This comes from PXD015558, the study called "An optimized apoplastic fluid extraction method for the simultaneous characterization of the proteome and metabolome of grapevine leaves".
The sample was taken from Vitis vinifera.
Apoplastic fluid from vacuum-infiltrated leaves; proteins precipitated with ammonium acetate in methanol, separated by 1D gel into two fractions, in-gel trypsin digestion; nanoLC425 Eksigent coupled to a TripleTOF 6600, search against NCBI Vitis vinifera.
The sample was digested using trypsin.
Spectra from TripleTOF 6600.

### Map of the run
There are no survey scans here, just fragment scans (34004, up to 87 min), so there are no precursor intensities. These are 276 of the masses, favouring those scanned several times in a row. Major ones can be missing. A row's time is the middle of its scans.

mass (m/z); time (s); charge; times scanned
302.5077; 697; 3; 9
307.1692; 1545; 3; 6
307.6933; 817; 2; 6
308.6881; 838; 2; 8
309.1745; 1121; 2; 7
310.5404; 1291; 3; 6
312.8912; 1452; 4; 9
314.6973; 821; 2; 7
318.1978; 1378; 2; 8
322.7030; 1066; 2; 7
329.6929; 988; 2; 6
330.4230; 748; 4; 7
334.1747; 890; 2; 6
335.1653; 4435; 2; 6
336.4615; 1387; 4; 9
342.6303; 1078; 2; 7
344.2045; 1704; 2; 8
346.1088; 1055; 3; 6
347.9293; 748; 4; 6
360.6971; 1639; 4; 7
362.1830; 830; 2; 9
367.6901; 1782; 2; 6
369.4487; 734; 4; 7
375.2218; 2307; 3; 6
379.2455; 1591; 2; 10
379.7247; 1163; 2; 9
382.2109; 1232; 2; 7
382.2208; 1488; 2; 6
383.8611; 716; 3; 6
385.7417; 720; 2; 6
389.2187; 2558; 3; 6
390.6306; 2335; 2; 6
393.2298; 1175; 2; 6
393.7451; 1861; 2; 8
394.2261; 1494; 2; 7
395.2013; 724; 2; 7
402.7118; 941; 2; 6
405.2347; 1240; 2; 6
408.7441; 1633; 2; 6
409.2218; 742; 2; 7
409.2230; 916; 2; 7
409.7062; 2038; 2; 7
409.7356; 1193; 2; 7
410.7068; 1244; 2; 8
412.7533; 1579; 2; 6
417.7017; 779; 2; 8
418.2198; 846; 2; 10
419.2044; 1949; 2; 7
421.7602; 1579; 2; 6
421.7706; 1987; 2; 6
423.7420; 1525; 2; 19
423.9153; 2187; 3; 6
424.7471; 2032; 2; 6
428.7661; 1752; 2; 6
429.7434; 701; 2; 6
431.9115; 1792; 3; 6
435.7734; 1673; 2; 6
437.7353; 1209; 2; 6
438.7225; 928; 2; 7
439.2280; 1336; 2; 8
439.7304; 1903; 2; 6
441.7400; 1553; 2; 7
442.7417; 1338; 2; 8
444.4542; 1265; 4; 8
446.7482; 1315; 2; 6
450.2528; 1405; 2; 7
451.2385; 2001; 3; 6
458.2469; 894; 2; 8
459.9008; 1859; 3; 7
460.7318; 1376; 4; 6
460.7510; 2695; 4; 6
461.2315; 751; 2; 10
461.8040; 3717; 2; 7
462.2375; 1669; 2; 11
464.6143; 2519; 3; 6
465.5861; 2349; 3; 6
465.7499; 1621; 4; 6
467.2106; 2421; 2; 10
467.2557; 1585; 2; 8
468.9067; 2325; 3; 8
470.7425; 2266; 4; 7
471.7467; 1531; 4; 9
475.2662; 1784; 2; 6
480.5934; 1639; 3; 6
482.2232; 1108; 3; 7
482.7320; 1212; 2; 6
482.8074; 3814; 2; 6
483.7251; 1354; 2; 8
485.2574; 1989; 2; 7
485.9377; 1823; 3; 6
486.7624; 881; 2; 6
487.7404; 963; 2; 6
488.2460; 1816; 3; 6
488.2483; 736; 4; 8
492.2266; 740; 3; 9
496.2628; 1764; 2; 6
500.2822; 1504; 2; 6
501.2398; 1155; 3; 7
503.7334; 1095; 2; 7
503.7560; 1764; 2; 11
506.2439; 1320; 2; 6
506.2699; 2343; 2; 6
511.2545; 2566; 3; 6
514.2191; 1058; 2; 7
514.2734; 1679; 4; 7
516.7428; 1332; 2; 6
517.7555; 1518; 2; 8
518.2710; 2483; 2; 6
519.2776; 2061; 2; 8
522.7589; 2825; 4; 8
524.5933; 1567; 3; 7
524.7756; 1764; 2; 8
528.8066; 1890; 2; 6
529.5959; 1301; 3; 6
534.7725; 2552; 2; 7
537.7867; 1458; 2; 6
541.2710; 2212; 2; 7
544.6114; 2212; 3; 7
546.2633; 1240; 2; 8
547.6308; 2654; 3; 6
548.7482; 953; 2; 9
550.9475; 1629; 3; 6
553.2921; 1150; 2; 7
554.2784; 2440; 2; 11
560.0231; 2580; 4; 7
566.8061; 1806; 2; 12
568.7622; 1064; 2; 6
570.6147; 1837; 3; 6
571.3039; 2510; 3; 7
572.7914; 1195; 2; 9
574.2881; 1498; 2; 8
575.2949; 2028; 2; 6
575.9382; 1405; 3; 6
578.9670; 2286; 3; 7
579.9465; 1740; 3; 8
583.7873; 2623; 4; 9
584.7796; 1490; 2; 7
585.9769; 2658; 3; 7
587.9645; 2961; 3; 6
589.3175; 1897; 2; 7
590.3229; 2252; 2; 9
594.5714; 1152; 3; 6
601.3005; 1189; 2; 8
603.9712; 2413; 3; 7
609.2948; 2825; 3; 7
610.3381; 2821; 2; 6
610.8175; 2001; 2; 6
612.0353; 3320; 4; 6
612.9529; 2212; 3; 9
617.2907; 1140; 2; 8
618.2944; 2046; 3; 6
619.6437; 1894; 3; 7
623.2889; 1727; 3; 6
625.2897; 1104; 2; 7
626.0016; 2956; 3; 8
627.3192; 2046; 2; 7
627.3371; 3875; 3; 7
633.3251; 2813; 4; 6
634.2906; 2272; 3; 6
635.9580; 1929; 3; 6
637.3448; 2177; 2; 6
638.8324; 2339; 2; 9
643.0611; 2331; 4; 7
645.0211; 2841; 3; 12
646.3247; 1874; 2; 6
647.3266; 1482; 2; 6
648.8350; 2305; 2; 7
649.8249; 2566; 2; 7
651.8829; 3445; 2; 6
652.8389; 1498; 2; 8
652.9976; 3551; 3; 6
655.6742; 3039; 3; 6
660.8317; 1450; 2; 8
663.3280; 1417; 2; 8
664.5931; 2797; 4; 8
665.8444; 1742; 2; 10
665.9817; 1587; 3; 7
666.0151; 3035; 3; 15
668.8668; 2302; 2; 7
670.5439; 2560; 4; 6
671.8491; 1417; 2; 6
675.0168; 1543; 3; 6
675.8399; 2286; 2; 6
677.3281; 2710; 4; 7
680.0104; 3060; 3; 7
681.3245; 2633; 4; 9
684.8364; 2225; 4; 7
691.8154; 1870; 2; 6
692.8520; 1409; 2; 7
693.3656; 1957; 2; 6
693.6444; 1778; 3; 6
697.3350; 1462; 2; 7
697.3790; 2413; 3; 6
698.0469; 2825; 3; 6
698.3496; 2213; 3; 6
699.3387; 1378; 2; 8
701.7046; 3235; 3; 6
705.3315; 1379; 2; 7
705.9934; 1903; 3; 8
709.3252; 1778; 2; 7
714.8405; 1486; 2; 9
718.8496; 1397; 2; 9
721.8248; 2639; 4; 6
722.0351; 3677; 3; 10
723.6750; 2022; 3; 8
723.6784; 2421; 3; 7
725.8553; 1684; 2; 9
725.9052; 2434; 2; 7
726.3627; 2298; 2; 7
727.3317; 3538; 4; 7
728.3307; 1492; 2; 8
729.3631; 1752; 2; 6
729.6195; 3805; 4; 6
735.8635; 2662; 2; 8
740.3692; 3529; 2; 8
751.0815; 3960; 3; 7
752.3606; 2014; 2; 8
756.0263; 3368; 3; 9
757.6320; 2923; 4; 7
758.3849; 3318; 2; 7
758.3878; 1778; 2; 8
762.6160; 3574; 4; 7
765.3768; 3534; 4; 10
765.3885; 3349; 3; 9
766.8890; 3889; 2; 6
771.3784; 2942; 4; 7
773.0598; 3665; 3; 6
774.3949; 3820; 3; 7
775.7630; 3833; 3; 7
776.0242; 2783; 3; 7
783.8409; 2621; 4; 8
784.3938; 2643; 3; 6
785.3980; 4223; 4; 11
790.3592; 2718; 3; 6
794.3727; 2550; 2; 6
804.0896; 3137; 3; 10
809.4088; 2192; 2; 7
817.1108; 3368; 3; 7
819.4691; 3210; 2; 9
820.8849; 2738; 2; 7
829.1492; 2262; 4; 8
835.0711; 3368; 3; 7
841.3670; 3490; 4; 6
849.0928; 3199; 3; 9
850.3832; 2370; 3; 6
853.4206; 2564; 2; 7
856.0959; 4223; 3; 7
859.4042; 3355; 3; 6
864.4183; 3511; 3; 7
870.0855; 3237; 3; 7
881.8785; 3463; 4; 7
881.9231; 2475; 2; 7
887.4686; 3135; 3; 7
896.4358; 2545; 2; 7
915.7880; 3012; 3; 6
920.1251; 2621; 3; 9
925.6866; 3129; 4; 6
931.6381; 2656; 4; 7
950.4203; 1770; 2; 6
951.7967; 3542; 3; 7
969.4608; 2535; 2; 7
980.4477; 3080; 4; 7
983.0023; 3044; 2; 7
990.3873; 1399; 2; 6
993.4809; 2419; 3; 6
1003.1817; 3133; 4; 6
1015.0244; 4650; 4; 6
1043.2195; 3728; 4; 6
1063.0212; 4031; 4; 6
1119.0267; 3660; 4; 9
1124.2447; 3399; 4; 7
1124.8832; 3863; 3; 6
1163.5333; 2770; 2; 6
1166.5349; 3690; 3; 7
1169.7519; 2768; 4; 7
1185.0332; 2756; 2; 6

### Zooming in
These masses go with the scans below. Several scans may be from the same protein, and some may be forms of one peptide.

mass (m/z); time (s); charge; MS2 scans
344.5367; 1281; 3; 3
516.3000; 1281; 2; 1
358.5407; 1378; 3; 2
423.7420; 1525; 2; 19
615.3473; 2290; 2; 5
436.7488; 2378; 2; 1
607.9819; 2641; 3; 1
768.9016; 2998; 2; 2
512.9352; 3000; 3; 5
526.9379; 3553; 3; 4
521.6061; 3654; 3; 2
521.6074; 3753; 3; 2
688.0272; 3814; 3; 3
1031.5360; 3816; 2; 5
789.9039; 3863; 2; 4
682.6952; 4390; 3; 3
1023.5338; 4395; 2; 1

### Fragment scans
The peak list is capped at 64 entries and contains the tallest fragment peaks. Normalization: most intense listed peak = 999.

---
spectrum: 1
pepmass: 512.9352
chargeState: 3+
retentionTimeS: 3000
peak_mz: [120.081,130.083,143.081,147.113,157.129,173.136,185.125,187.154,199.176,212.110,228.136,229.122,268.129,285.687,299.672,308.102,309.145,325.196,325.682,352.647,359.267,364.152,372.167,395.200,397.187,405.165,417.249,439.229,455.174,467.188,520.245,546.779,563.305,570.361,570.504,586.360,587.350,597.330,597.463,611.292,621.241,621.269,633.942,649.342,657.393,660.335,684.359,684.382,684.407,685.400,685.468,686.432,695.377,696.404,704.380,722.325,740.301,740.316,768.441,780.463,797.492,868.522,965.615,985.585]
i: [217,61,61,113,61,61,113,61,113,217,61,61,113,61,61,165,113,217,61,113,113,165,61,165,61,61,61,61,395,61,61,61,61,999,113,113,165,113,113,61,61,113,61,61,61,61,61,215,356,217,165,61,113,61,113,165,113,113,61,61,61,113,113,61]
Peaks accounted for: 120.081 (F immonium); 130.083 (y1-17); 147.113 (y1); 285.687 (y5^2); 308.102 (b2); 359.267 (y3); 405.165 (C[Carbamidomethyl]FP internal); 439.229 (LNPN internal); 455.174 (b3); 570.361 (y5); 621.241 (b5-18); 684.407 (y6); 685.400 (y6 isotope); 695.377 (y12^2); 722.325 (b6-18); 740.301 (b6); 780.463 (y7-17); 797.492 (y7); 985.585 (y9)
Best match: FC[Carbamidomethyl]FPSTLNPNLVK
Assignment confidence: almost certain, 99%
Competing matches: n/a
Protein: Cucumisin (VIT_13s0019g02490, F6HNS9)

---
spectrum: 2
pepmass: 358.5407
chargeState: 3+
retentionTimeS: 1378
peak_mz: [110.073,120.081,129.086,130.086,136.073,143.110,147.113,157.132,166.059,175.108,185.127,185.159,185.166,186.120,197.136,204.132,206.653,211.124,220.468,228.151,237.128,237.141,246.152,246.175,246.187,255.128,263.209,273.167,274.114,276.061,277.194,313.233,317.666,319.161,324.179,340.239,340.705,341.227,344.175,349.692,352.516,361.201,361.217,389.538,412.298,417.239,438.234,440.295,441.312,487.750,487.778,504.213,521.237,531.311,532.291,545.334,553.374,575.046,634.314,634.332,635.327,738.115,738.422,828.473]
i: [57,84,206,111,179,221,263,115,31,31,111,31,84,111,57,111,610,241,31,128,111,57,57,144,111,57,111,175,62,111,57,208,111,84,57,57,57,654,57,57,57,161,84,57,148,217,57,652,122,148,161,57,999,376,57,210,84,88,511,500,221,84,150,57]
Peaks accounted for: 130.086 (y1-17); 147.113 (y1); 246.187 (y2); 276.061 (C[Carbamidomethyl]D internal); 277.194 (b5^2); 313.233 (a3); 317.666 (y5^2); 324.179 (b3-17); 341.227 (b3); 344.175 (y3-17); 361.201 (y3); 412.298 (a4); 440.295 (b4); 487.778 (y8^2); 504.213 (y4-17); 521.237 (y4); 553.374 (b5); 634.314 (y5); 635.327 (y5 isotope); 828.473 (y7-18)
Best match: [Acetyl]-GKIVLC[Carbamidomethyl]DVK
Assignment confidence: highly likely, 85%
Competing matches: n/a
Protein: Cucumisin (VIT_13s0019g02490, F6HNS9)

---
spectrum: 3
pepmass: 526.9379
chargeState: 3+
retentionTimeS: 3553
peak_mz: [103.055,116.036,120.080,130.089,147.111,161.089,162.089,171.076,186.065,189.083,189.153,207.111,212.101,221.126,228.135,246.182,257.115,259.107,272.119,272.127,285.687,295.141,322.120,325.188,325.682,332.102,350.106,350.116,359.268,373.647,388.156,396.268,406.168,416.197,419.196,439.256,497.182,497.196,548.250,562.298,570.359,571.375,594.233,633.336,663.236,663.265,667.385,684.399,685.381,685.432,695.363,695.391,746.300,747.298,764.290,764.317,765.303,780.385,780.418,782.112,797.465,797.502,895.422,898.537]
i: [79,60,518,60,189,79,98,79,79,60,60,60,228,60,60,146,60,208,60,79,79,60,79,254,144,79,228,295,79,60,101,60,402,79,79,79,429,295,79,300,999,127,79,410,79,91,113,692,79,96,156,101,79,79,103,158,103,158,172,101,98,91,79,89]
Compared with scan 1, the neutral mass is about 42.01 Da heavier. The peaks in common include scan 1's y1, y3, y5, y5^2, y6, y7 and y12^2. Moved by the same mass: scan 1's b2 to 350.116, b3 to 497.182.
Peaks accounted for: 120.080 (F immonium); 130.089 (y1-17); 147.111 (y1); 161.089 (ST-28 internal); 162.089 (a1); 171.076 (ST-18 internal); 189.083 (ST internal); 212.101 (NP internal); 228.135 (LN internal); 246.182 (y2); 285.687 (y5^2); 322.120 (a2); 325.188 (LNP internal); 332.102 (b2-18); 350.116 (b2); 359.268 (y3); 497.182 (b3); 570.359 (y5); 594.233 (b4); 663.265 (b5-18); 667.385 (y6-17); 684.399 (y6); 695.363 (y12^2); 764.317 (b6-18); 797.502 (y7); 895.422 (b7); 898.537 (y8)
Best match: [Acetyl]-FC[Carbamidomethyl]FPSTLNPNLVK
Assignment confidence: highly likely, 85%
Competing matches: n/a
Protein: Cucumisin (VIT_13s0019g02490, F6HNS9)

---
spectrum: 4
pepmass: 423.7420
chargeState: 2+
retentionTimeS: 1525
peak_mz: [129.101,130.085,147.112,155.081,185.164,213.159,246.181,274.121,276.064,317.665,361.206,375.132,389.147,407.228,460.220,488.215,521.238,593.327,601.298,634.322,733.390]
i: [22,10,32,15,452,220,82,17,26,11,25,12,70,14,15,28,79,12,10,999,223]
Relative to scan 2, the neutral mass is about 227.13 Da lighter. Recurring here: that scan's y1, y2, y3, y4, y5 and y5^2. Shifted by that mass: that scan's b4 to 213.159 (b2 here).
Peaks accounted for: 129.101 (y1-18); 130.085 (y1-17); 147.112 (y1); 185.164 (a2); 213.159 (b2); 246.181 (y2); 274.121 (LC[Carbamidomethyl] internal); 276.064 (C[Carbamidomethyl]D internal); 317.665 (y5^2); 361.206 (y3); 375.132 (C[Carbamidomethyl]DV internal); 389.147 (LC[Carbamidomethyl]D internal); 488.215 (VLC[Carbamidomethyl]D internal); 521.238 (y4); 601.298 (b5); 634.322 (y5); 733.390 (y6)
Best match: IVLC[Carbamidomethyl]DVK
Assignment confidence: almost certain, 99%
Competing matches: n/a
Protein: Cucumisin (VIT_13s0019g02490, F6HNS9)

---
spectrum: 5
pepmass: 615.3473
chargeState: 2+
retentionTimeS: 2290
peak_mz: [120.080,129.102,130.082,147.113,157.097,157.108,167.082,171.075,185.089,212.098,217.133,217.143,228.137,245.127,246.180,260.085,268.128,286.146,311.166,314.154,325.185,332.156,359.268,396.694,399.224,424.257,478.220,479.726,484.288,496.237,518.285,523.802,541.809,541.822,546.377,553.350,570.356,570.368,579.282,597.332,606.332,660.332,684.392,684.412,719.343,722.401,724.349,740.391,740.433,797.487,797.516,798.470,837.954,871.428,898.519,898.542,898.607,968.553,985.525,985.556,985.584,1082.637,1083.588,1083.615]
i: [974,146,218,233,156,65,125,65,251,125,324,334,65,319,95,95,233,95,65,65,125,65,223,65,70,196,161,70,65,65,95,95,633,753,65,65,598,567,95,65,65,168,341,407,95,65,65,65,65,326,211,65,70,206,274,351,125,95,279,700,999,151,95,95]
Relative to scan 1, the neutral mass is about 307.10 Da lighter. The peaks in common include scan 1's y1, y3, y5, y6 and y7.
Peaks accounted for: 120.080 (F immonium); 129.102 (y1-18); 130.082 (y1-17); 147.113 (y1); 157.097 (PS-28 internal); 167.082 (PS-18 internal); 185.089 (PS internal); 217.133 (a2); 228.137 (LN internal); 245.127 (b2); 246.180 (y2); 314.154 (b3-18); 325.185 (LNP internal); 332.156 (b3); 359.268 (y3); 399.224 (PSTL internal); 424.257 (PNLV internal); 484.288 (y9-18^2); 541.809 (y10^2); 553.350 (y5-17); 570.356 (y5); 606.332 (p-18^2); 660.332 (b6); 684.412 (y6); 797.487 (y7); 871.428 (b8); 898.542 (y8); 968.553 (y9-17); 985.556 (y9); 1082.637 (y10); 1083.588 (b10)
Best match: FPSTLNPNLVK
Assignment confidence: almost certain, 99%
Competing matches: n/a
Protein: Cucumisin (VIT_13s0019g02490, F6HNS9)

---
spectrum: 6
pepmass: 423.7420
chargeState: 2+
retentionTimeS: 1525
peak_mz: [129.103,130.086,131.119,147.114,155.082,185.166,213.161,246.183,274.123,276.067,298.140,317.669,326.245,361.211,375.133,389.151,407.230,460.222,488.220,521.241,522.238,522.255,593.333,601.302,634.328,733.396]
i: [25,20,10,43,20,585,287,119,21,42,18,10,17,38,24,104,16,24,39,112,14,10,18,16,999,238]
Same precursor as scan 4 and at about the same time. Shared peaks include scan 4's b5, y1, y2, y3, y4, y5, y5^2 and y6.
Peaks accounted for: 129.103 (y1-18); 130.086 (y1-17); 147.114 (y1); 185.166 (a2); 213.161 (b2); 246.183 (y2); 274.123 (LC[Carbamidomethyl] internal); 276.067 (C[Carbamidomethyl]D internal); 317.669 (y5^2); 326.245 (b3); 361.211 (y3); 375.133 (C[Carbamidomethyl]DV internal); 389.151 (LC[Carbamidomethyl]D internal); 488.220 (VLC[Carbamidomethyl]D internal); 521.241 (y4); 522.238 (y4 isotope); 601.302 (b5); 634.328 (y5); 733.396 (y6)
Best match: IVLC[Carbamidomethyl]DVK
Assignment confidence: almost certain, 99%
Competing matches: n/a
Protein: Cucumisin (VIT_13s0019g02490, F6HNS9)

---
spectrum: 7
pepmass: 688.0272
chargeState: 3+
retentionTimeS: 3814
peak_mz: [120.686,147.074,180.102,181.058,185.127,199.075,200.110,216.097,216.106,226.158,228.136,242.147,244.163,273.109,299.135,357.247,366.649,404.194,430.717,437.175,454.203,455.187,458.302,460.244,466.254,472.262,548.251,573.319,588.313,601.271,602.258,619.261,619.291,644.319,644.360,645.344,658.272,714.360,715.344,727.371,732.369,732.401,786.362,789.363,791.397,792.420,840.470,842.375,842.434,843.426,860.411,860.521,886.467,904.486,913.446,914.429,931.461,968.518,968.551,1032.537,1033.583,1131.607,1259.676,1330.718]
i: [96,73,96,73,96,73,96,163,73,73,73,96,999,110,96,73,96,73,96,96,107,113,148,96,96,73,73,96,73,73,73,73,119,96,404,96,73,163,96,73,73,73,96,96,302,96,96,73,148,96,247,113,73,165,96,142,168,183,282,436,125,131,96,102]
Peaks accounted for: 185.127 (LA internal); 199.075 (b2-17); 216.097 (b2); 226.158 (y2-18); 228.136 (GAV internal); 242.147 (LAG internal); 244.163 (y2); 273.109 (b3); 357.247 (y3); 454.203 (b6-18); 455.187 (b6-17); 458.302 (y4); 573.319 (y5); 601.271 (b7-18); 602.258 (b7-17); 619.291 (b7); 644.360 (y6); 714.360 (b8-18); 715.344 (b8-17); 732.369 (b8); 786.362 (b9-17); 791.397 (y7); 840.470 (y8-64); 842.434 (b10-18); 843.426 (b10-17); 860.411 (b10); 886.467 (y8-18); 904.486 (y8); 913.446 (b11-18); 914.429 (b11-17); 931.461 (b11); 968.551 (y10-64); 1032.537 (y10); 1131.607 (y11); 1259.676 (y13); 1330.718 (y14)
Best match: TNGAGAFLAGAVGALM[Oxidation]ADTLPK
Assignment confidence: almost certain, 99%
Competing matches: n/a
Protein: Cucumisin (VIT_13s0019g02490, F6HNS9)

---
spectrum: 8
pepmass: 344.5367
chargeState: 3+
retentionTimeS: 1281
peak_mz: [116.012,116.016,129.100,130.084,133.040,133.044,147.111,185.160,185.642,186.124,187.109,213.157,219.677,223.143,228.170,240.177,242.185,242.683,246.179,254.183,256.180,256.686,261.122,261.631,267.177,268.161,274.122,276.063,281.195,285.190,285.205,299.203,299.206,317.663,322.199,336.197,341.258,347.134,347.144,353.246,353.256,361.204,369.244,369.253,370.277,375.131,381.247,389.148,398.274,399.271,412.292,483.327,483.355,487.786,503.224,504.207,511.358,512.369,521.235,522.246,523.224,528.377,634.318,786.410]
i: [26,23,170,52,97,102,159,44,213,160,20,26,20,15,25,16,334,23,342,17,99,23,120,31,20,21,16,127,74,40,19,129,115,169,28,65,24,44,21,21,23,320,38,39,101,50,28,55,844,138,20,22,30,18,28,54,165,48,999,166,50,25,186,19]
Against scan 2, the neutral mass is about 42.01 Da lighter. Shared peaks include that scan's y1, y2, y3, y4, y5, y5^2 and y8^2. Moved by the same mass, divided by the ion's charge: that scan's b3 to 299.206, b4 to 398.274, b5 to 511.358, b5^2 to 256.180.
Peaks accounted for: 129.100 (y1-18); 130.084 (y1-17); 133.040 (C(cam) immonium); 147.111 (y1); 185.160 (IV-28 internal); 186.124 (b2); 213.157 (IV internal); 228.170 (y2-18); 242.185 (KI internal); 246.179 (y2); 256.180 (b5^2); 256.686 (b5^2 isotope); 261.122 (y4^2); 274.122 (LC[Carbamidomethyl] internal); 276.063 (C[Carbamidomethyl]D internal); 281.195 (b3-18); 299.206 (b3); 317.663 (y5^2); 336.197 (b6^2); 341.258 (KIV internal); 361.204 (y3); 370.277 (a4); 375.131 (C[Carbamidomethyl]DV internal); 381.247 (b4-17); 389.148 (LC[Carbamidomethyl]D internal); 398.274 (b4); 399.271 (b4 isotope); 483.355 (a5); 487.786 (y8^2); 503.224 (y4-18); 504.207 (y4-17); 511.358 (b5); 512.369 (b5 isotope); 521.235 (y4); 522.246 (y4 isotope); 634.318 (y5); 786.410 (b7)
Best match: GKIVLC[Carbamidomethyl]DVK
Assignment confidence: almost certain, 99%
Competing matches: n/a
Protein: Cucumisin (VIT_13s0019g02490, F6HNS9)

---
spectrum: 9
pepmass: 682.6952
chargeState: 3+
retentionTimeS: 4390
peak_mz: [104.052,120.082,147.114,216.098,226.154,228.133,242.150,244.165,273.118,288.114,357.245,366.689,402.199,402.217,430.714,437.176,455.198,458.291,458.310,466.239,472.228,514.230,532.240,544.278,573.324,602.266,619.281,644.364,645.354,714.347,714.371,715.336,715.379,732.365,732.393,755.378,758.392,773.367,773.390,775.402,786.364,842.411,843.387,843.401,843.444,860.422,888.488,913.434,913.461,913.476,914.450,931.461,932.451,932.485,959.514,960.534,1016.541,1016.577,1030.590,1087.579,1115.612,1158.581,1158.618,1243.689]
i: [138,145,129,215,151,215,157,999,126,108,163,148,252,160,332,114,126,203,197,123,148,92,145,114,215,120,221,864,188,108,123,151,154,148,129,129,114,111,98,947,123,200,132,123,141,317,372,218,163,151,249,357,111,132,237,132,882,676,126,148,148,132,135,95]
Relative to scan 7, this peptide measures about 16.00 Da lighter. Shared peaks include scan 7's b8, b10, b11, y2, y3, y4, y5 and y6. Shifted by that mass: that scan's y7 to 775.402, y8 to 888.488, y10 to 1016.541, y11 to 1115.612, y13 to 1243.689.
Peaks accounted for: 104.052 (M immonium); 120.082 (F immonium); 147.114 (y1); 216.098 (b2); 226.154 (y2-18); 228.133 (GAV internal); 242.150 (LAG internal); 244.165 (y2); 273.118 (b3); 288.114 (ADT internal); 357.245 (y3); 458.291 (y4); 573.324 (y5); 602.266 (b7-17); 619.281 (b7); 644.364 (y6); 714.347 (b8-18); 715.336 (b8-17); 732.365 (b8); 775.402 (y7); 786.364 (b9-17); 842.411 (b10-18); 843.401 (b10-17); 843.444 (y18-17^2); 860.422 (b10); 888.488 (y8); 913.461 (b11-18); 914.450 (b11-17); 931.461 (b11); 932.451 (b11 isotope); 959.514 (y9); 1016.541 (y10); 1115.612 (y11); 1158.581 (b14); 1243.689 (y13)
Best match: TNGAGAFLAGAVGALMADTLPK
Assignment confidence: almost certain, 99%
Competing matches: n/a
Protein: Cucumisin (VIT_13s0019g02490, F6HNS9)

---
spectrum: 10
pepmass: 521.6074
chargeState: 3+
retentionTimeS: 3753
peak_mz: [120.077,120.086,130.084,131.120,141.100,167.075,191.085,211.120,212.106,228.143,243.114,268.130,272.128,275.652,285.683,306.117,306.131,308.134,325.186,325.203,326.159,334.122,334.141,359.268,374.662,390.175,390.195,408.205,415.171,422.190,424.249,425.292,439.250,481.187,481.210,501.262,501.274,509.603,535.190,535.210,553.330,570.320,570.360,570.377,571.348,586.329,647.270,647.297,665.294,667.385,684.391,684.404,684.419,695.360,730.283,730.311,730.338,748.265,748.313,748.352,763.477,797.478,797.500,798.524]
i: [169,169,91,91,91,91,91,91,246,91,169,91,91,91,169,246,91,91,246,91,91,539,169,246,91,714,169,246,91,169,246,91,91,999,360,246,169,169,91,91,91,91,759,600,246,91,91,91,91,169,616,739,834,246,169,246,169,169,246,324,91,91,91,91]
Relative to scan 1, the neutral mass is about 26.02 Da heavier. Recurring here: that scan's y3, y5, y5^2, y6, y7 and y12^2. Moved by the same mass: that scan's b2 to 334.122, b3 to 481.187.
Peaks accounted for: 130.084 (y1-17); 285.683 (y5^2); 306.131 (a2); 325.186 (LNP internal); 334.122 (b2); 359.268 (y3); 424.249 (PNLV internal); 481.187 (b3); 553.330 (y5-17); 570.360 (y5); 647.270 (b5-18); 667.385 (y6-17); 684.404 (y6); 695.360 (y12^2); 748.313 (b6-18); 797.478 (y7)
Best match: [Delta:H(2)C(2)]-FC[Carbamidomethyl]FPSTLNPNLVK
Assignment confidence: highly likely, 90%
Competing matches: n/a
Protein: Cucumisin (VIT_13s0019g02490, F6HNS9)

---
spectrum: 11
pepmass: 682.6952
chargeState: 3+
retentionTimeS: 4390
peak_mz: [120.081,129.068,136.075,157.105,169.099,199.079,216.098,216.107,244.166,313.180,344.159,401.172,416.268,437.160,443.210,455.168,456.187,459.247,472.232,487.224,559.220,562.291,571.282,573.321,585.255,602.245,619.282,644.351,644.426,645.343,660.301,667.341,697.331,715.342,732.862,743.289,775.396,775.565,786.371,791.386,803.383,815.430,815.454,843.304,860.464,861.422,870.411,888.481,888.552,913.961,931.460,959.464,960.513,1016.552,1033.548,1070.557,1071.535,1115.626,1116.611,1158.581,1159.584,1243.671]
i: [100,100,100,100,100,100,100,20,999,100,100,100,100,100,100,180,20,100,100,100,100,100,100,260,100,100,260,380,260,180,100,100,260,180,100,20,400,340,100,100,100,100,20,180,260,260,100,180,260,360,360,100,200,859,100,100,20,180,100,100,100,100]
Same precursor as scan 9 and at about the same time. Recurring here: scan 9's y2, y5, y6, y7, y8, y10, y11 and y13.
Peaks accounted for: 120.081 (F immonium); 129.068 (GA internal); 216.098 (b2); 244.166 (y2); 344.159 (b4); 401.172 (b5); 573.321 (y5); 602.245 (b7-17); 619.282 (b7); 644.351 (y6); 645.343 (y6 isotope); 715.342 (b8-17); 775.396 (y7); 786.371 (b9-17); 803.383 (b9); 888.481 (y8); 931.460 (b11); 1016.552 (y10); 1070.557 (b13-17); 1115.626 (y11); 1158.581 (b14); 1159.584 (b14 isotope); 1243.671 (y13)
Best match: TNGAGAFLAGAVGALMADTLPK
Assignment confidence: almost certain, 99%
Competing matches: n/a
Protein: Cucumisin (VIT_13s0019g02490, F6HNS9)

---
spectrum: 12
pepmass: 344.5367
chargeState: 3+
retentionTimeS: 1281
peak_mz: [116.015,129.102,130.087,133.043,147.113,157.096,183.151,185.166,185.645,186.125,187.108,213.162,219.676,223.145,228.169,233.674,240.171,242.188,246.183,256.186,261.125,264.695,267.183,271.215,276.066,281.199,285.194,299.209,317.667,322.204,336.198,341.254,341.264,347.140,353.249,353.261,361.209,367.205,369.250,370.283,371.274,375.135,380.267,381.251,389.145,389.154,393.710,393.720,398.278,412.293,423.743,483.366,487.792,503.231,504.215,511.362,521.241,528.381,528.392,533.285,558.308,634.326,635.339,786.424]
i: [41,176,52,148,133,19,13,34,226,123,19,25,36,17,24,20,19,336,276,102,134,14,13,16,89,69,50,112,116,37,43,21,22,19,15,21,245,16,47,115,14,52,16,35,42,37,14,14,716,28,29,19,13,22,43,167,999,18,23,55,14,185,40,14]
The same precursor as scan 8 and at about the same time. Recurring here: scan 8's y1, y2, y3, y4, y4^2, y5, y5^2 and y8^2.
Peaks accounted for: 129.102 (y1-18); 130.087 (y1-17); 133.043 (C(cam) immonium); 147.113 (y1); 185.166 (IV-28 internal); 186.125 (b2); 213.162 (IV internal); 228.169 (y2-18); 242.188 (KI internal); 246.183 (y2); 256.186 (b5^2); 261.125 (y4^2); 271.215 (a3); 276.066 (C[Carbamidomethyl]D internal); 281.199 (b3-18); 299.209 (b3); 317.667 (y5^2); 336.198 (b6^2); 341.254 (KIV internal); 361.209 (y3); 367.205 (y6^2); 370.283 (a4); 375.135 (C[Carbamidomethyl]DV internal); 380.267 (b4-18); 381.251 (b4-17); 389.154 (LC[Carbamidomethyl]D internal); 393.710 (b7^2); 398.278 (b4); 423.743 (y7^2); 483.366 (a5); 487.792 (y8^2); 503.231 (y4-18); 504.215 (y4-17); 511.362 (b5); 521.241 (y4); 634.326 (y5); 635.339 (y5 isotope); 786.424 (b7)
Best match: GKIVLC[Carbamidomethyl]DVK
Assignment confidence: almost certain, 99%
Competing matches: n/a
Protein: Cucumisin (VIT_13s0019g02490, F6HNS9)

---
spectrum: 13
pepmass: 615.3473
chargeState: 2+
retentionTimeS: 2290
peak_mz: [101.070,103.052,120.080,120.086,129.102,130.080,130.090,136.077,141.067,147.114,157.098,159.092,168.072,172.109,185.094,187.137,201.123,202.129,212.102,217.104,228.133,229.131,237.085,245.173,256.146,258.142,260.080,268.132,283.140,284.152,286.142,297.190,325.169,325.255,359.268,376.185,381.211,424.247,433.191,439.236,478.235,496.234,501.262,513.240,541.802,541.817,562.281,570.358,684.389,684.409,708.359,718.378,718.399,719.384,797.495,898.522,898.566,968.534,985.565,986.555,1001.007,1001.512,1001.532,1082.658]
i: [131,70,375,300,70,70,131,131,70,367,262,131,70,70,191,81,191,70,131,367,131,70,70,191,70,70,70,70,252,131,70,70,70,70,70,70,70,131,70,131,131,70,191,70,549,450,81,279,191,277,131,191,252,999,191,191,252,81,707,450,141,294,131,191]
The same precursor as scan 5 and at about the same time. Shared peaks include scan 5's y3, y5, y6, y7, y8, y9, y10 and y10^2.
Peaks accounted for: 120.080 (F immonium); 129.102 (y1-18); 130.090 (y1-17); 147.114 (y1); 268.132 (PST-18 internal); 286.142 (PST internal); 359.268 (y3); 439.236 (LNPN internal); 541.817 (y10^2); 570.358 (y5); 684.409 (y6); 797.495 (y7); 898.522 (y8); 968.534 (y9-17); 985.565 (y9); 986.555 (y9 isotope); 1082.658 (y10)
Best match: FPSTLNPNLVK
Assignment confidence: almost certain, 99%
Competing matches: n/a
Protein: Cucumisin (VIT_13s0019g02490, F6HNS9)

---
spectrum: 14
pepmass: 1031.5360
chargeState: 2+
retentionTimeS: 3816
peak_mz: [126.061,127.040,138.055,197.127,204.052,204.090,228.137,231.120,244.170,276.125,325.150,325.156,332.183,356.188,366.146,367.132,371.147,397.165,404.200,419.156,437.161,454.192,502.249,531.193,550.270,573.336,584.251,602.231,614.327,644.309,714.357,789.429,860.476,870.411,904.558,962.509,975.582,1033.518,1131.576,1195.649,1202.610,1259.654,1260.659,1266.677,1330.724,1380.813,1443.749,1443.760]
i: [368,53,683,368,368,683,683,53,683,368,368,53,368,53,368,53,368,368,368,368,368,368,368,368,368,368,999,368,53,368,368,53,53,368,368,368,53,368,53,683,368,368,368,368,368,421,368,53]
The same neutral mass as scan 7, in a different charge state and at about the same time. Shared peaks include scan 7's y2, y13 and y14.
Peaks accounted for: 244.170 (y2); 454.192 (b6-18); 573.336 (y5); 602.231 (b7-17); 714.357 (b8-18); 1131.576 (y11); 1195.649 (y13-64); 1202.610 (y12); 1259.654 (y13); 1260.659 (y13 isotope); 1266.677 (y14-64); 1330.724 (y14); 1443.760 (y15)
Best match: TNGAGAFLAGAVGALM[Oxidation]ADTLPK
Assignment confidence: highly likely, 90%
Competing matches: n/a
Protein: Cucumisin (VIT_13s0019g02490, F6HNS9)

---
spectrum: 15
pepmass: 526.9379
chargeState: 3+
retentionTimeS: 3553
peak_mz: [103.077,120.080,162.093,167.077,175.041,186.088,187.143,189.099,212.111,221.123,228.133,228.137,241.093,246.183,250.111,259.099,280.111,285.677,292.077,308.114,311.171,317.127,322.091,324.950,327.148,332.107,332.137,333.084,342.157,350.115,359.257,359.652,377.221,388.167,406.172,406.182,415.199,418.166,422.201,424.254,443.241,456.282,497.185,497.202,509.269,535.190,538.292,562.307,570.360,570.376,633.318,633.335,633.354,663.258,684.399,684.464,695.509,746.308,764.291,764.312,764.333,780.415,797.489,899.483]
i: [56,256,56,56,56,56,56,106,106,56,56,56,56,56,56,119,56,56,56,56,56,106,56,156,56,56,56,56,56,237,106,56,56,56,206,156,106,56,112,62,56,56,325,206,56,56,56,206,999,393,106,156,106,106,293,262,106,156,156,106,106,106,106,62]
The same precursor as scan 3 and at about the same time. The peaks in common include that scan's b2, b3, y2, y5, y6 and y7.
Peaks accounted for: 120.080 (F immonium); 162.093 (a1); 246.183 (y2); 285.677 (y5^2); 332.107 (b2-18); 350.115 (b2); 359.257 (y3); 424.254 (PNLV internal); 456.282 (y4-17); 497.185 (b3); 570.360 (y5); 663.258 (b5-18); 684.399 (y6); 764.312 (b6-18); 797.489 (y7)
Best match: [Acetyl]-FC[Carbamidomethyl]FPSTLNPNLVK
Assignment confidence: highly likely, 85%
Competing matches: n/a
Protein: Cucumisin (VIT_13s0019g02490, F6HNS9)

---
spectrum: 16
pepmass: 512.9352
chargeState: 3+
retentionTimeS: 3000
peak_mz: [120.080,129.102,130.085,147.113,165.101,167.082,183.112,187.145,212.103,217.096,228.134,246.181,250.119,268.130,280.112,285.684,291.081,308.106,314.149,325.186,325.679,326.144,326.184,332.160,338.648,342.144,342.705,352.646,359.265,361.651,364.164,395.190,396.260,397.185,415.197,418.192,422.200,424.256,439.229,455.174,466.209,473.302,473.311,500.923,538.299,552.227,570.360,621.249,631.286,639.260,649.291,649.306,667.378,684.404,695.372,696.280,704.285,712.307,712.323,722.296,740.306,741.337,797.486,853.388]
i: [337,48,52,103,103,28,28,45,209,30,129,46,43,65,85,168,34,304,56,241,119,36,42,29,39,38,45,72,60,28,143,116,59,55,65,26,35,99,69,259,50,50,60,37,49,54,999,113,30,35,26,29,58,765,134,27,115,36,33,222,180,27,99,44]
Same precursor as scan 1 and at about the same time. Recurring here: that scan's b3, b6, y1, y3, y5, y5^2, y6 and y7.
Peaks accounted for: 120.080 (F immonium); 129.102 (y1-18); 130.085 (y1-17); 147.113 (y1); 212.103 (NP internal); 228.134 (LN internal); 246.181 (y2); 280.112 (a2); 285.684 (y5^2); 308.106 (b2); 314.149 (FPS-18 internal); 325.186 (LNP internal); 326.144 (NPN internal); 326.184 (LNP internal isotope); 332.160 (FPS internal); 342.705 (y6^2); 359.265 (y3); 424.256 (PNLV internal); 439.229 (LNPN internal); 455.174 (b3); 473.311 (y4); 552.227 (b4); 570.360 (y5); 621.249 (b5-18); 639.260 (b5); 667.378 (y6-17); 684.404 (y6); 712.307 (a6); 722.296 (b6-18); 740.306 (b6); 797.486 (y7); 853.388 (b7)
Best match: FC[Carbamidomethyl]FPSTLNPNLVK
Assignment confidence: almost certain, 99%
Competing matches: n/a
Protein: Cucumisin (VIT_13s0019g02490, F6HNS9)

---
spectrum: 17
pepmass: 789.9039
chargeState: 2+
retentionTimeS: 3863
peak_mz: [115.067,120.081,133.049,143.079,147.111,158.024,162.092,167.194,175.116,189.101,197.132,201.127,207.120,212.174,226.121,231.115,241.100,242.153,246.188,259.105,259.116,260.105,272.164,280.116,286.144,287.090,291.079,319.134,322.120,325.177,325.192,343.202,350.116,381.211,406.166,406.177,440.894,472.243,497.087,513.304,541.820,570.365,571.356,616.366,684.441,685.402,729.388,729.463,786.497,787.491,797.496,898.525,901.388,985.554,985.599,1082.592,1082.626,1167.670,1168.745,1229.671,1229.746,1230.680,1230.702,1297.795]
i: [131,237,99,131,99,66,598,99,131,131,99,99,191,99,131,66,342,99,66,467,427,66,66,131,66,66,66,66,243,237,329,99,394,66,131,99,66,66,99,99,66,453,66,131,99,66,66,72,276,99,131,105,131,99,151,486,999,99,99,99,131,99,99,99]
Same neutral mass as scan 3, in a different charge state, but 5 min later. Recurring here: scan 3's b2, y1, y2, y5, y7 and y8.
Peaks accounted for: 120.081 (F immonium); 147.111 (y1); 162.092 (a1); 246.188 (y2); 286.144 (PST internal); 322.120 (a2); 325.192 (LNP internal); 350.116 (b2); 541.820 (y10^2); 570.365 (y5); 797.496 (y7); 898.525 (y8); 985.554 (y9); 1082.626 (y10); 1229.671 (y11); 1230.680 (y11 isotope)
Best match: [Acetyl]-FC[Carbamidomethyl]FPSTLNPNLVK
Assignment confidence: highly likely, 85%
Competing matches: n/a
Protein: Cucumisin (VIT_13s0019g02490, F6HNS9)

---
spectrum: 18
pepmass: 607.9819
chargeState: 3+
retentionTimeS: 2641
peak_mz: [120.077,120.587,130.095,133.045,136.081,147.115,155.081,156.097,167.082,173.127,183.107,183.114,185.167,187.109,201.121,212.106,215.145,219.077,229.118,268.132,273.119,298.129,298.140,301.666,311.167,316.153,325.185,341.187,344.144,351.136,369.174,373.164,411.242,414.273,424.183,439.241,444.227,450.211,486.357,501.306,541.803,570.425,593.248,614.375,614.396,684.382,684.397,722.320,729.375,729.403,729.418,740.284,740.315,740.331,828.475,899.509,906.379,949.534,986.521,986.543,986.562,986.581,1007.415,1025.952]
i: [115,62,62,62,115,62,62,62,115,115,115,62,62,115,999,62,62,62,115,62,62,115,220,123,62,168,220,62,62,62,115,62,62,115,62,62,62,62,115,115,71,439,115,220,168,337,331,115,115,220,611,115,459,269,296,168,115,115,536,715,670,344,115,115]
Peaks accounted for: 133.045 (C(cam) immonium); 147.115 (y1); 268.132 (b2-18); 541.803 (y10^2); 593.248 (b4); 684.397 (y6); 722.320 (b5-18); 740.315 (b5); 906.379 (b7-18); 1007.415 (b8-18)
Best match: [Acetyl]-SRFC[Carbamidomethyl]FPSTLNPNLVK
Assignment confidence: less likely, 30%
Competing matches: n/a
Protein: Cucumisin (VIT_13s0019g02490, F6HNS9), if the peptide is right

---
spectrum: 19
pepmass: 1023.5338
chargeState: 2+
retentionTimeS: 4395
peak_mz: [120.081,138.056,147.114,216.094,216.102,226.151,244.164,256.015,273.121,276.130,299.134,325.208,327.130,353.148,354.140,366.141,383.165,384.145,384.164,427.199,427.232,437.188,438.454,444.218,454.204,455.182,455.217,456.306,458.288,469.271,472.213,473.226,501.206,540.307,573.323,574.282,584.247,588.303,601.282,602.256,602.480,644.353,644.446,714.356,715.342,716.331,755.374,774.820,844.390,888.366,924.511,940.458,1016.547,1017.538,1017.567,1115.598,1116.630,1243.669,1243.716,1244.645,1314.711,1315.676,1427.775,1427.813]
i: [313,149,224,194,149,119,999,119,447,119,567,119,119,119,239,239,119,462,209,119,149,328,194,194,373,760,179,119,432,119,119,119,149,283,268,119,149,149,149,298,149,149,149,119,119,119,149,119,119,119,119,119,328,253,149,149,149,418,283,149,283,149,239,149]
Same neutral mass as scan 9, in a different charge state and at about the same time. Shared peaks include that scan's y1, y2, y4, y5, y6, y10, y11 and y13.
Peaks accounted for: 120.081 (F immonium); 147.114 (y1); 216.094 (b2); 226.151 (y2-18); 244.164 (y2); 273.121 (b3); 276.130 (GAF internal); 327.130 (b4-17); 383.165 (b5-18); 384.145 (b5-17); 444.218 (a6); 454.204 (b6-18); 455.182 (b6-17); 458.288 (y4); 472.213 (b6); 573.323 (y5); 601.282 (b7-18); 602.256 (b7-17); 644.353 (y6); 714.356 (b8-18); 715.342 (b8-17); 1016.547 (y10); 1017.538 (y10 isotope); 1017.567 (y10 isotope); 1115.598 (y11); 1243.669 (y13); 1314.711 (y14); 1427.775 (y15)
Best match: TNGAGAFLAGAVGALMADTLPK
Assignment confidence: almost certain, 99%
Competing matches: n/a
Protein: Cucumisin (VIT_13s0019g02490, F6HNS9)

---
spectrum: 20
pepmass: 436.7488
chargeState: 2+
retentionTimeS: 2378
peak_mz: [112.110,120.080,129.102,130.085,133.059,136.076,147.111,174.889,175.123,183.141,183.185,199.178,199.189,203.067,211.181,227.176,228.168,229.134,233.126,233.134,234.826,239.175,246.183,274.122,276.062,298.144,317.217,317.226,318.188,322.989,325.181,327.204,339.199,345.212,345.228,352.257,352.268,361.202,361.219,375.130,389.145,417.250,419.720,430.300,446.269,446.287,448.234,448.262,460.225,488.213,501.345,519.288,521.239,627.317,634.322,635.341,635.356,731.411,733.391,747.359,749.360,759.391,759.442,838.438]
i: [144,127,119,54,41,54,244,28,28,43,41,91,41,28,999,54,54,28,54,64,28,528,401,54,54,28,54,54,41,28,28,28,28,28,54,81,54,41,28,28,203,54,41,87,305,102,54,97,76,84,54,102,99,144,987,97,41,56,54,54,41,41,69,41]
Compared with scan 4, this peptide measures about 26.01 Da heavier. The peaks in common include scan 4's y1, y2, y4, y5 and y6. Shifted by that mass: that scan's b2 to 239.175, b5 to 627.317.
Peaks accounted for: 112.110 (a1); 129.102 (y1-18); 130.085 (y1-17); 147.111 (y1); 211.181 (a2); 228.168 (y2-18); 239.175 (b2); 246.183 (y2); 274.122 (LC[Carbamidomethyl] internal); 276.062 (C[Carbamidomethyl]D internal); 352.257 (b3); 375.130 (C[Carbamidomethyl]DV internal); 389.145 (LC[Carbamidomethyl]D internal); 488.213 (VLC[Carbamidomethyl]D internal); 521.239 (y4); 627.317 (b5); 634.322 (y5); 733.391 (y6)
Best match: [Delta:H(2)C(2)]-IVLC[Carbamidomethyl]DVK
Assignment confidence: highly likely, 85%
Competing matches: n/a
Protein: Cucumisin (VIT_13s0019g02490, F6HNS9)

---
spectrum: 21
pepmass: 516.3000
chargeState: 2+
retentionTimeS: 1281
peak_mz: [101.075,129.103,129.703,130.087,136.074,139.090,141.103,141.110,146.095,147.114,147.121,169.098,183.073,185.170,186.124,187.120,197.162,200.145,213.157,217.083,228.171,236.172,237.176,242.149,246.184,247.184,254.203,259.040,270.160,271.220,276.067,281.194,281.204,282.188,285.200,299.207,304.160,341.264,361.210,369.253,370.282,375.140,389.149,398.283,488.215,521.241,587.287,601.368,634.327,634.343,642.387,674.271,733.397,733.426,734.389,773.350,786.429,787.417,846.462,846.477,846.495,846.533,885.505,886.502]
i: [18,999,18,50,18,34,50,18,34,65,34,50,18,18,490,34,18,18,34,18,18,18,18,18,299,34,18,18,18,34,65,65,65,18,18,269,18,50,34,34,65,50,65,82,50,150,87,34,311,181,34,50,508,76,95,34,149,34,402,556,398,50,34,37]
The same neutral mass as scan 8, at another charge and at about the same time. The peaks in common include scan 8's b2, b3, b4, y1, y2, y3, y4 and y5.
Peaks accounted for: 129.103 (y1-18); 130.087 (y1-17); 147.114 (y1); 169.098 (b2-17); 185.170 (IV-28 internal); 186.124 (b2); 213.157 (IV internal); 228.171 (y2-18); 246.184 (y2); 247.184 (b5-18^2); 271.220 (a3); 276.067 (C[Carbamidomethyl]D internal); 281.194 (b3-18); 282.188 (b3-17); 299.207 (b3); 361.210 (y3); 370.282 (a4); 375.140 (C[Carbamidomethyl]DV internal); 389.149 (LC[Carbamidomethyl]D internal); 398.283 (b4); 488.215 (VLC[Carbamidomethyl]D internal); 521.241 (y4); 634.327 (y5); 733.397 (y6); 734.389 (y6 isotope); 786.429 (b7); 846.477 (y7); 885.505 (b8); 886.502 (b8 isotope)
Best match: GKIVLC[Carbamidomethyl]DVK
Assignment confidence: almost certain, 99%
Competing matches: n/a
Protein: Cucumisin (VIT_13s0019g02490, F6HNS9)

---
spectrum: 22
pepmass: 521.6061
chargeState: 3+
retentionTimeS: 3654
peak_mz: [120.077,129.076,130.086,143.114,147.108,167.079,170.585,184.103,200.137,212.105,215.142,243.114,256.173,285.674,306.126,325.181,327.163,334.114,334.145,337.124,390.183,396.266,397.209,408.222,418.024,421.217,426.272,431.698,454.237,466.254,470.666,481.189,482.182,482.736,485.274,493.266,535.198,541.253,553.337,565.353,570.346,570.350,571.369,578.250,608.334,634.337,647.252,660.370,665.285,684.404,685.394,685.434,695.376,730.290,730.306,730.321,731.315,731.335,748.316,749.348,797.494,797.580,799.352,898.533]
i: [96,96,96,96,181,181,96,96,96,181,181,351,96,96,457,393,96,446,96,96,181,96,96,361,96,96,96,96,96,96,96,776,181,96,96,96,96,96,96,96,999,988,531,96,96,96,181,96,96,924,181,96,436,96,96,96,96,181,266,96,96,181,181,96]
Same precursor as scan 10, but 2 min earlier. Shared peaks include that scan's b2, b3, y5, y6, y7 and y12^2.
Peaks accounted for: 130.086 (y1-17); 147.108 (y1); 212.105 (NP internal); 215.142 (TL internal); 285.674 (y5^2); 306.126 (a2); 325.181 (LNP internal); 334.114 (b2); 481.189 (b3); 553.337 (y5-17); 570.350 (y5); 578.250 (b4); 647.252 (b5-18); 665.285 (b5); 684.404 (y6); 695.376 (y12^2); 748.316 (b6-18); 797.494 (y7); 898.533 (y8)
Best match: [Delta:H(2)C(2)]-FC[Carbamidomethyl]FPSTLNPNLVK
Assignment confidence: highly likely, 90%
Competing matches: n/a
Protein: Cucumisin (VIT_13s0019g02490, F6HNS9)

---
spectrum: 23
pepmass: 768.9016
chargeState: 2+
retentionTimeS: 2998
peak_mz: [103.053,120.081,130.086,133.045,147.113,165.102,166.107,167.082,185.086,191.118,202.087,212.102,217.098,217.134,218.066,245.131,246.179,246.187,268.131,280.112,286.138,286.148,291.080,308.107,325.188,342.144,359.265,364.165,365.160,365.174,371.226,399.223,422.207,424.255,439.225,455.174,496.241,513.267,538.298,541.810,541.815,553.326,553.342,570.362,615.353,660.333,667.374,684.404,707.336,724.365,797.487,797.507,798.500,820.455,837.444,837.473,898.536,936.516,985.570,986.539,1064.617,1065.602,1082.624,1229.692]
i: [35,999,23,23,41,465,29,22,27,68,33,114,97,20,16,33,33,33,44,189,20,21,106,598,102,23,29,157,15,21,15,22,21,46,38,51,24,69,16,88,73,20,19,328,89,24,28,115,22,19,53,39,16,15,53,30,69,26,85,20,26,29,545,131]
The same neutral mass as scan 1, in a different charge state and at about the same time. The peaks in common include scan 1's b2, b3, y1, y3, y5, y6, y7 and y9.
Peaks accounted for: 120.081 (F immonium); 130.086 (y1-17); 133.045 (C(cam) immonium); 147.113 (y1); 212.102 (NP internal); 217.134 (FP-28 internal); 245.131 (FP internal); 246.179 (y2); 268.131 (PST-18 internal); 280.112 (a2); 286.138 (PST internal); 308.107 (b2); 325.188 (LNP internal); 359.265 (y3); 399.223 (PSTL internal); 424.255 (PNLV internal); 439.225 (LNPN internal); 455.174 (b3); 513.267 (PSTLN internal); 541.815 (y10^2); 553.342 (y5-17); 570.362 (y5); 615.353 (y11^2); 667.374 (y6-17); 684.404 (y6); 797.487 (y7); 798.500 (y7 isotope); 898.536 (y8); 985.570 (y9); 1064.617 (y10-18); 1065.602 (y10-17); 1082.624 (y10); 1229.692 (y11)
Best match: FC[Carbamidomethyl]FPSTLNPNLVK
Assignment confidence: almost certain, 99%
Competing matches: n/a
Protein: Cucumisin (VIT_13s0019g02490, F6HNS9)

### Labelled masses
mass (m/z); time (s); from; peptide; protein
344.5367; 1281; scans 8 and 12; GKIVLC[Carbamidomethyl]DVK; Cucumisin (F6HNS9)
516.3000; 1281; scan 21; GKIVLC[Carbamidomethyl]DVK; Cucumisin (F6HNS9)
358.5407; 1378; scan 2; [Acetyl]-GKIVLC[Carbamidomethyl]DVK; Cucumisin (F6HNS9)
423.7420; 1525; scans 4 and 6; IVLC[Carbamidomethyl]DVK; Cucumisin (F6HNS9)
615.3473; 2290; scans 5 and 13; FPSTLNPNLVK; Cucumisin (F6HNS9)
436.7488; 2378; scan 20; [Delta:H(2)C(2)]-IVLC[Carbamidomethyl]DVK; Cucumisin (F6HNS9)
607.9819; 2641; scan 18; [Acetyl]-SRFC[Carbamidomethyl]FPSTLNPNLVK (only a guess); Cucumisin (F6HNS9), if the peptide is right
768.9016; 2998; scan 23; FC[Carbamidomethyl]FPSTLNPNLVK; Cucumisin (F6HNS9)
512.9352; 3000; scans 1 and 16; FC[Carbamidomethyl]FPSTLNPNLVK; Cucumisin (F6HNS9)
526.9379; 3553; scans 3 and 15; [Acetyl]-FC[Carbamidomethyl]FPSTLNPNLVK; Cucumisin (F6HNS9)
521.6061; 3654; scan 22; [Delta:H(2)C(2)]-FC[Carbamidomethyl]FPSTLNPNLVK; Cucumisin (F6HNS9)
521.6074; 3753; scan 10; [Delta:H(2)C(2)]-FC[Carbamidomethyl]FPSTLNPNLVK; Cucumisin (F6HNS9)
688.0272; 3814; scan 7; TNGAGAFLAGAVGALM[Oxidation]ADTLPK; Cucumisin (F6HNS9)
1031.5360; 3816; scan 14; TNGAGAFLAGAVGALM[Oxidation]ADTLPK; Cucumisin (F6HNS9)
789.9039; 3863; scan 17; [Acetyl]-FC[Carbamidomethyl]FPSTLNPNLVK; Cucumisin (F6HNS9)
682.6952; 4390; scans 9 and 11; TNGAGAFLAGAVGALMADTLPK; Cucumisin (F6HNS9)
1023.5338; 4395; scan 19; TNGAGAFLAGAVGALMADTLPK; Cucumisin (F6HNS9)

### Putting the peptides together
- Scans 1, 2, 3, 4, 5, 6, 7, 8, 9, 10, 11, 12, 13, 14, 15, 16, 17, 19, 20, 21, 22 and 23: 5 peptides of Cucumisin (VIT_13s0019g02490, F6HNS9). These scans cover residues 384-427 of its 1485 residues. Scan 18 may belong here too.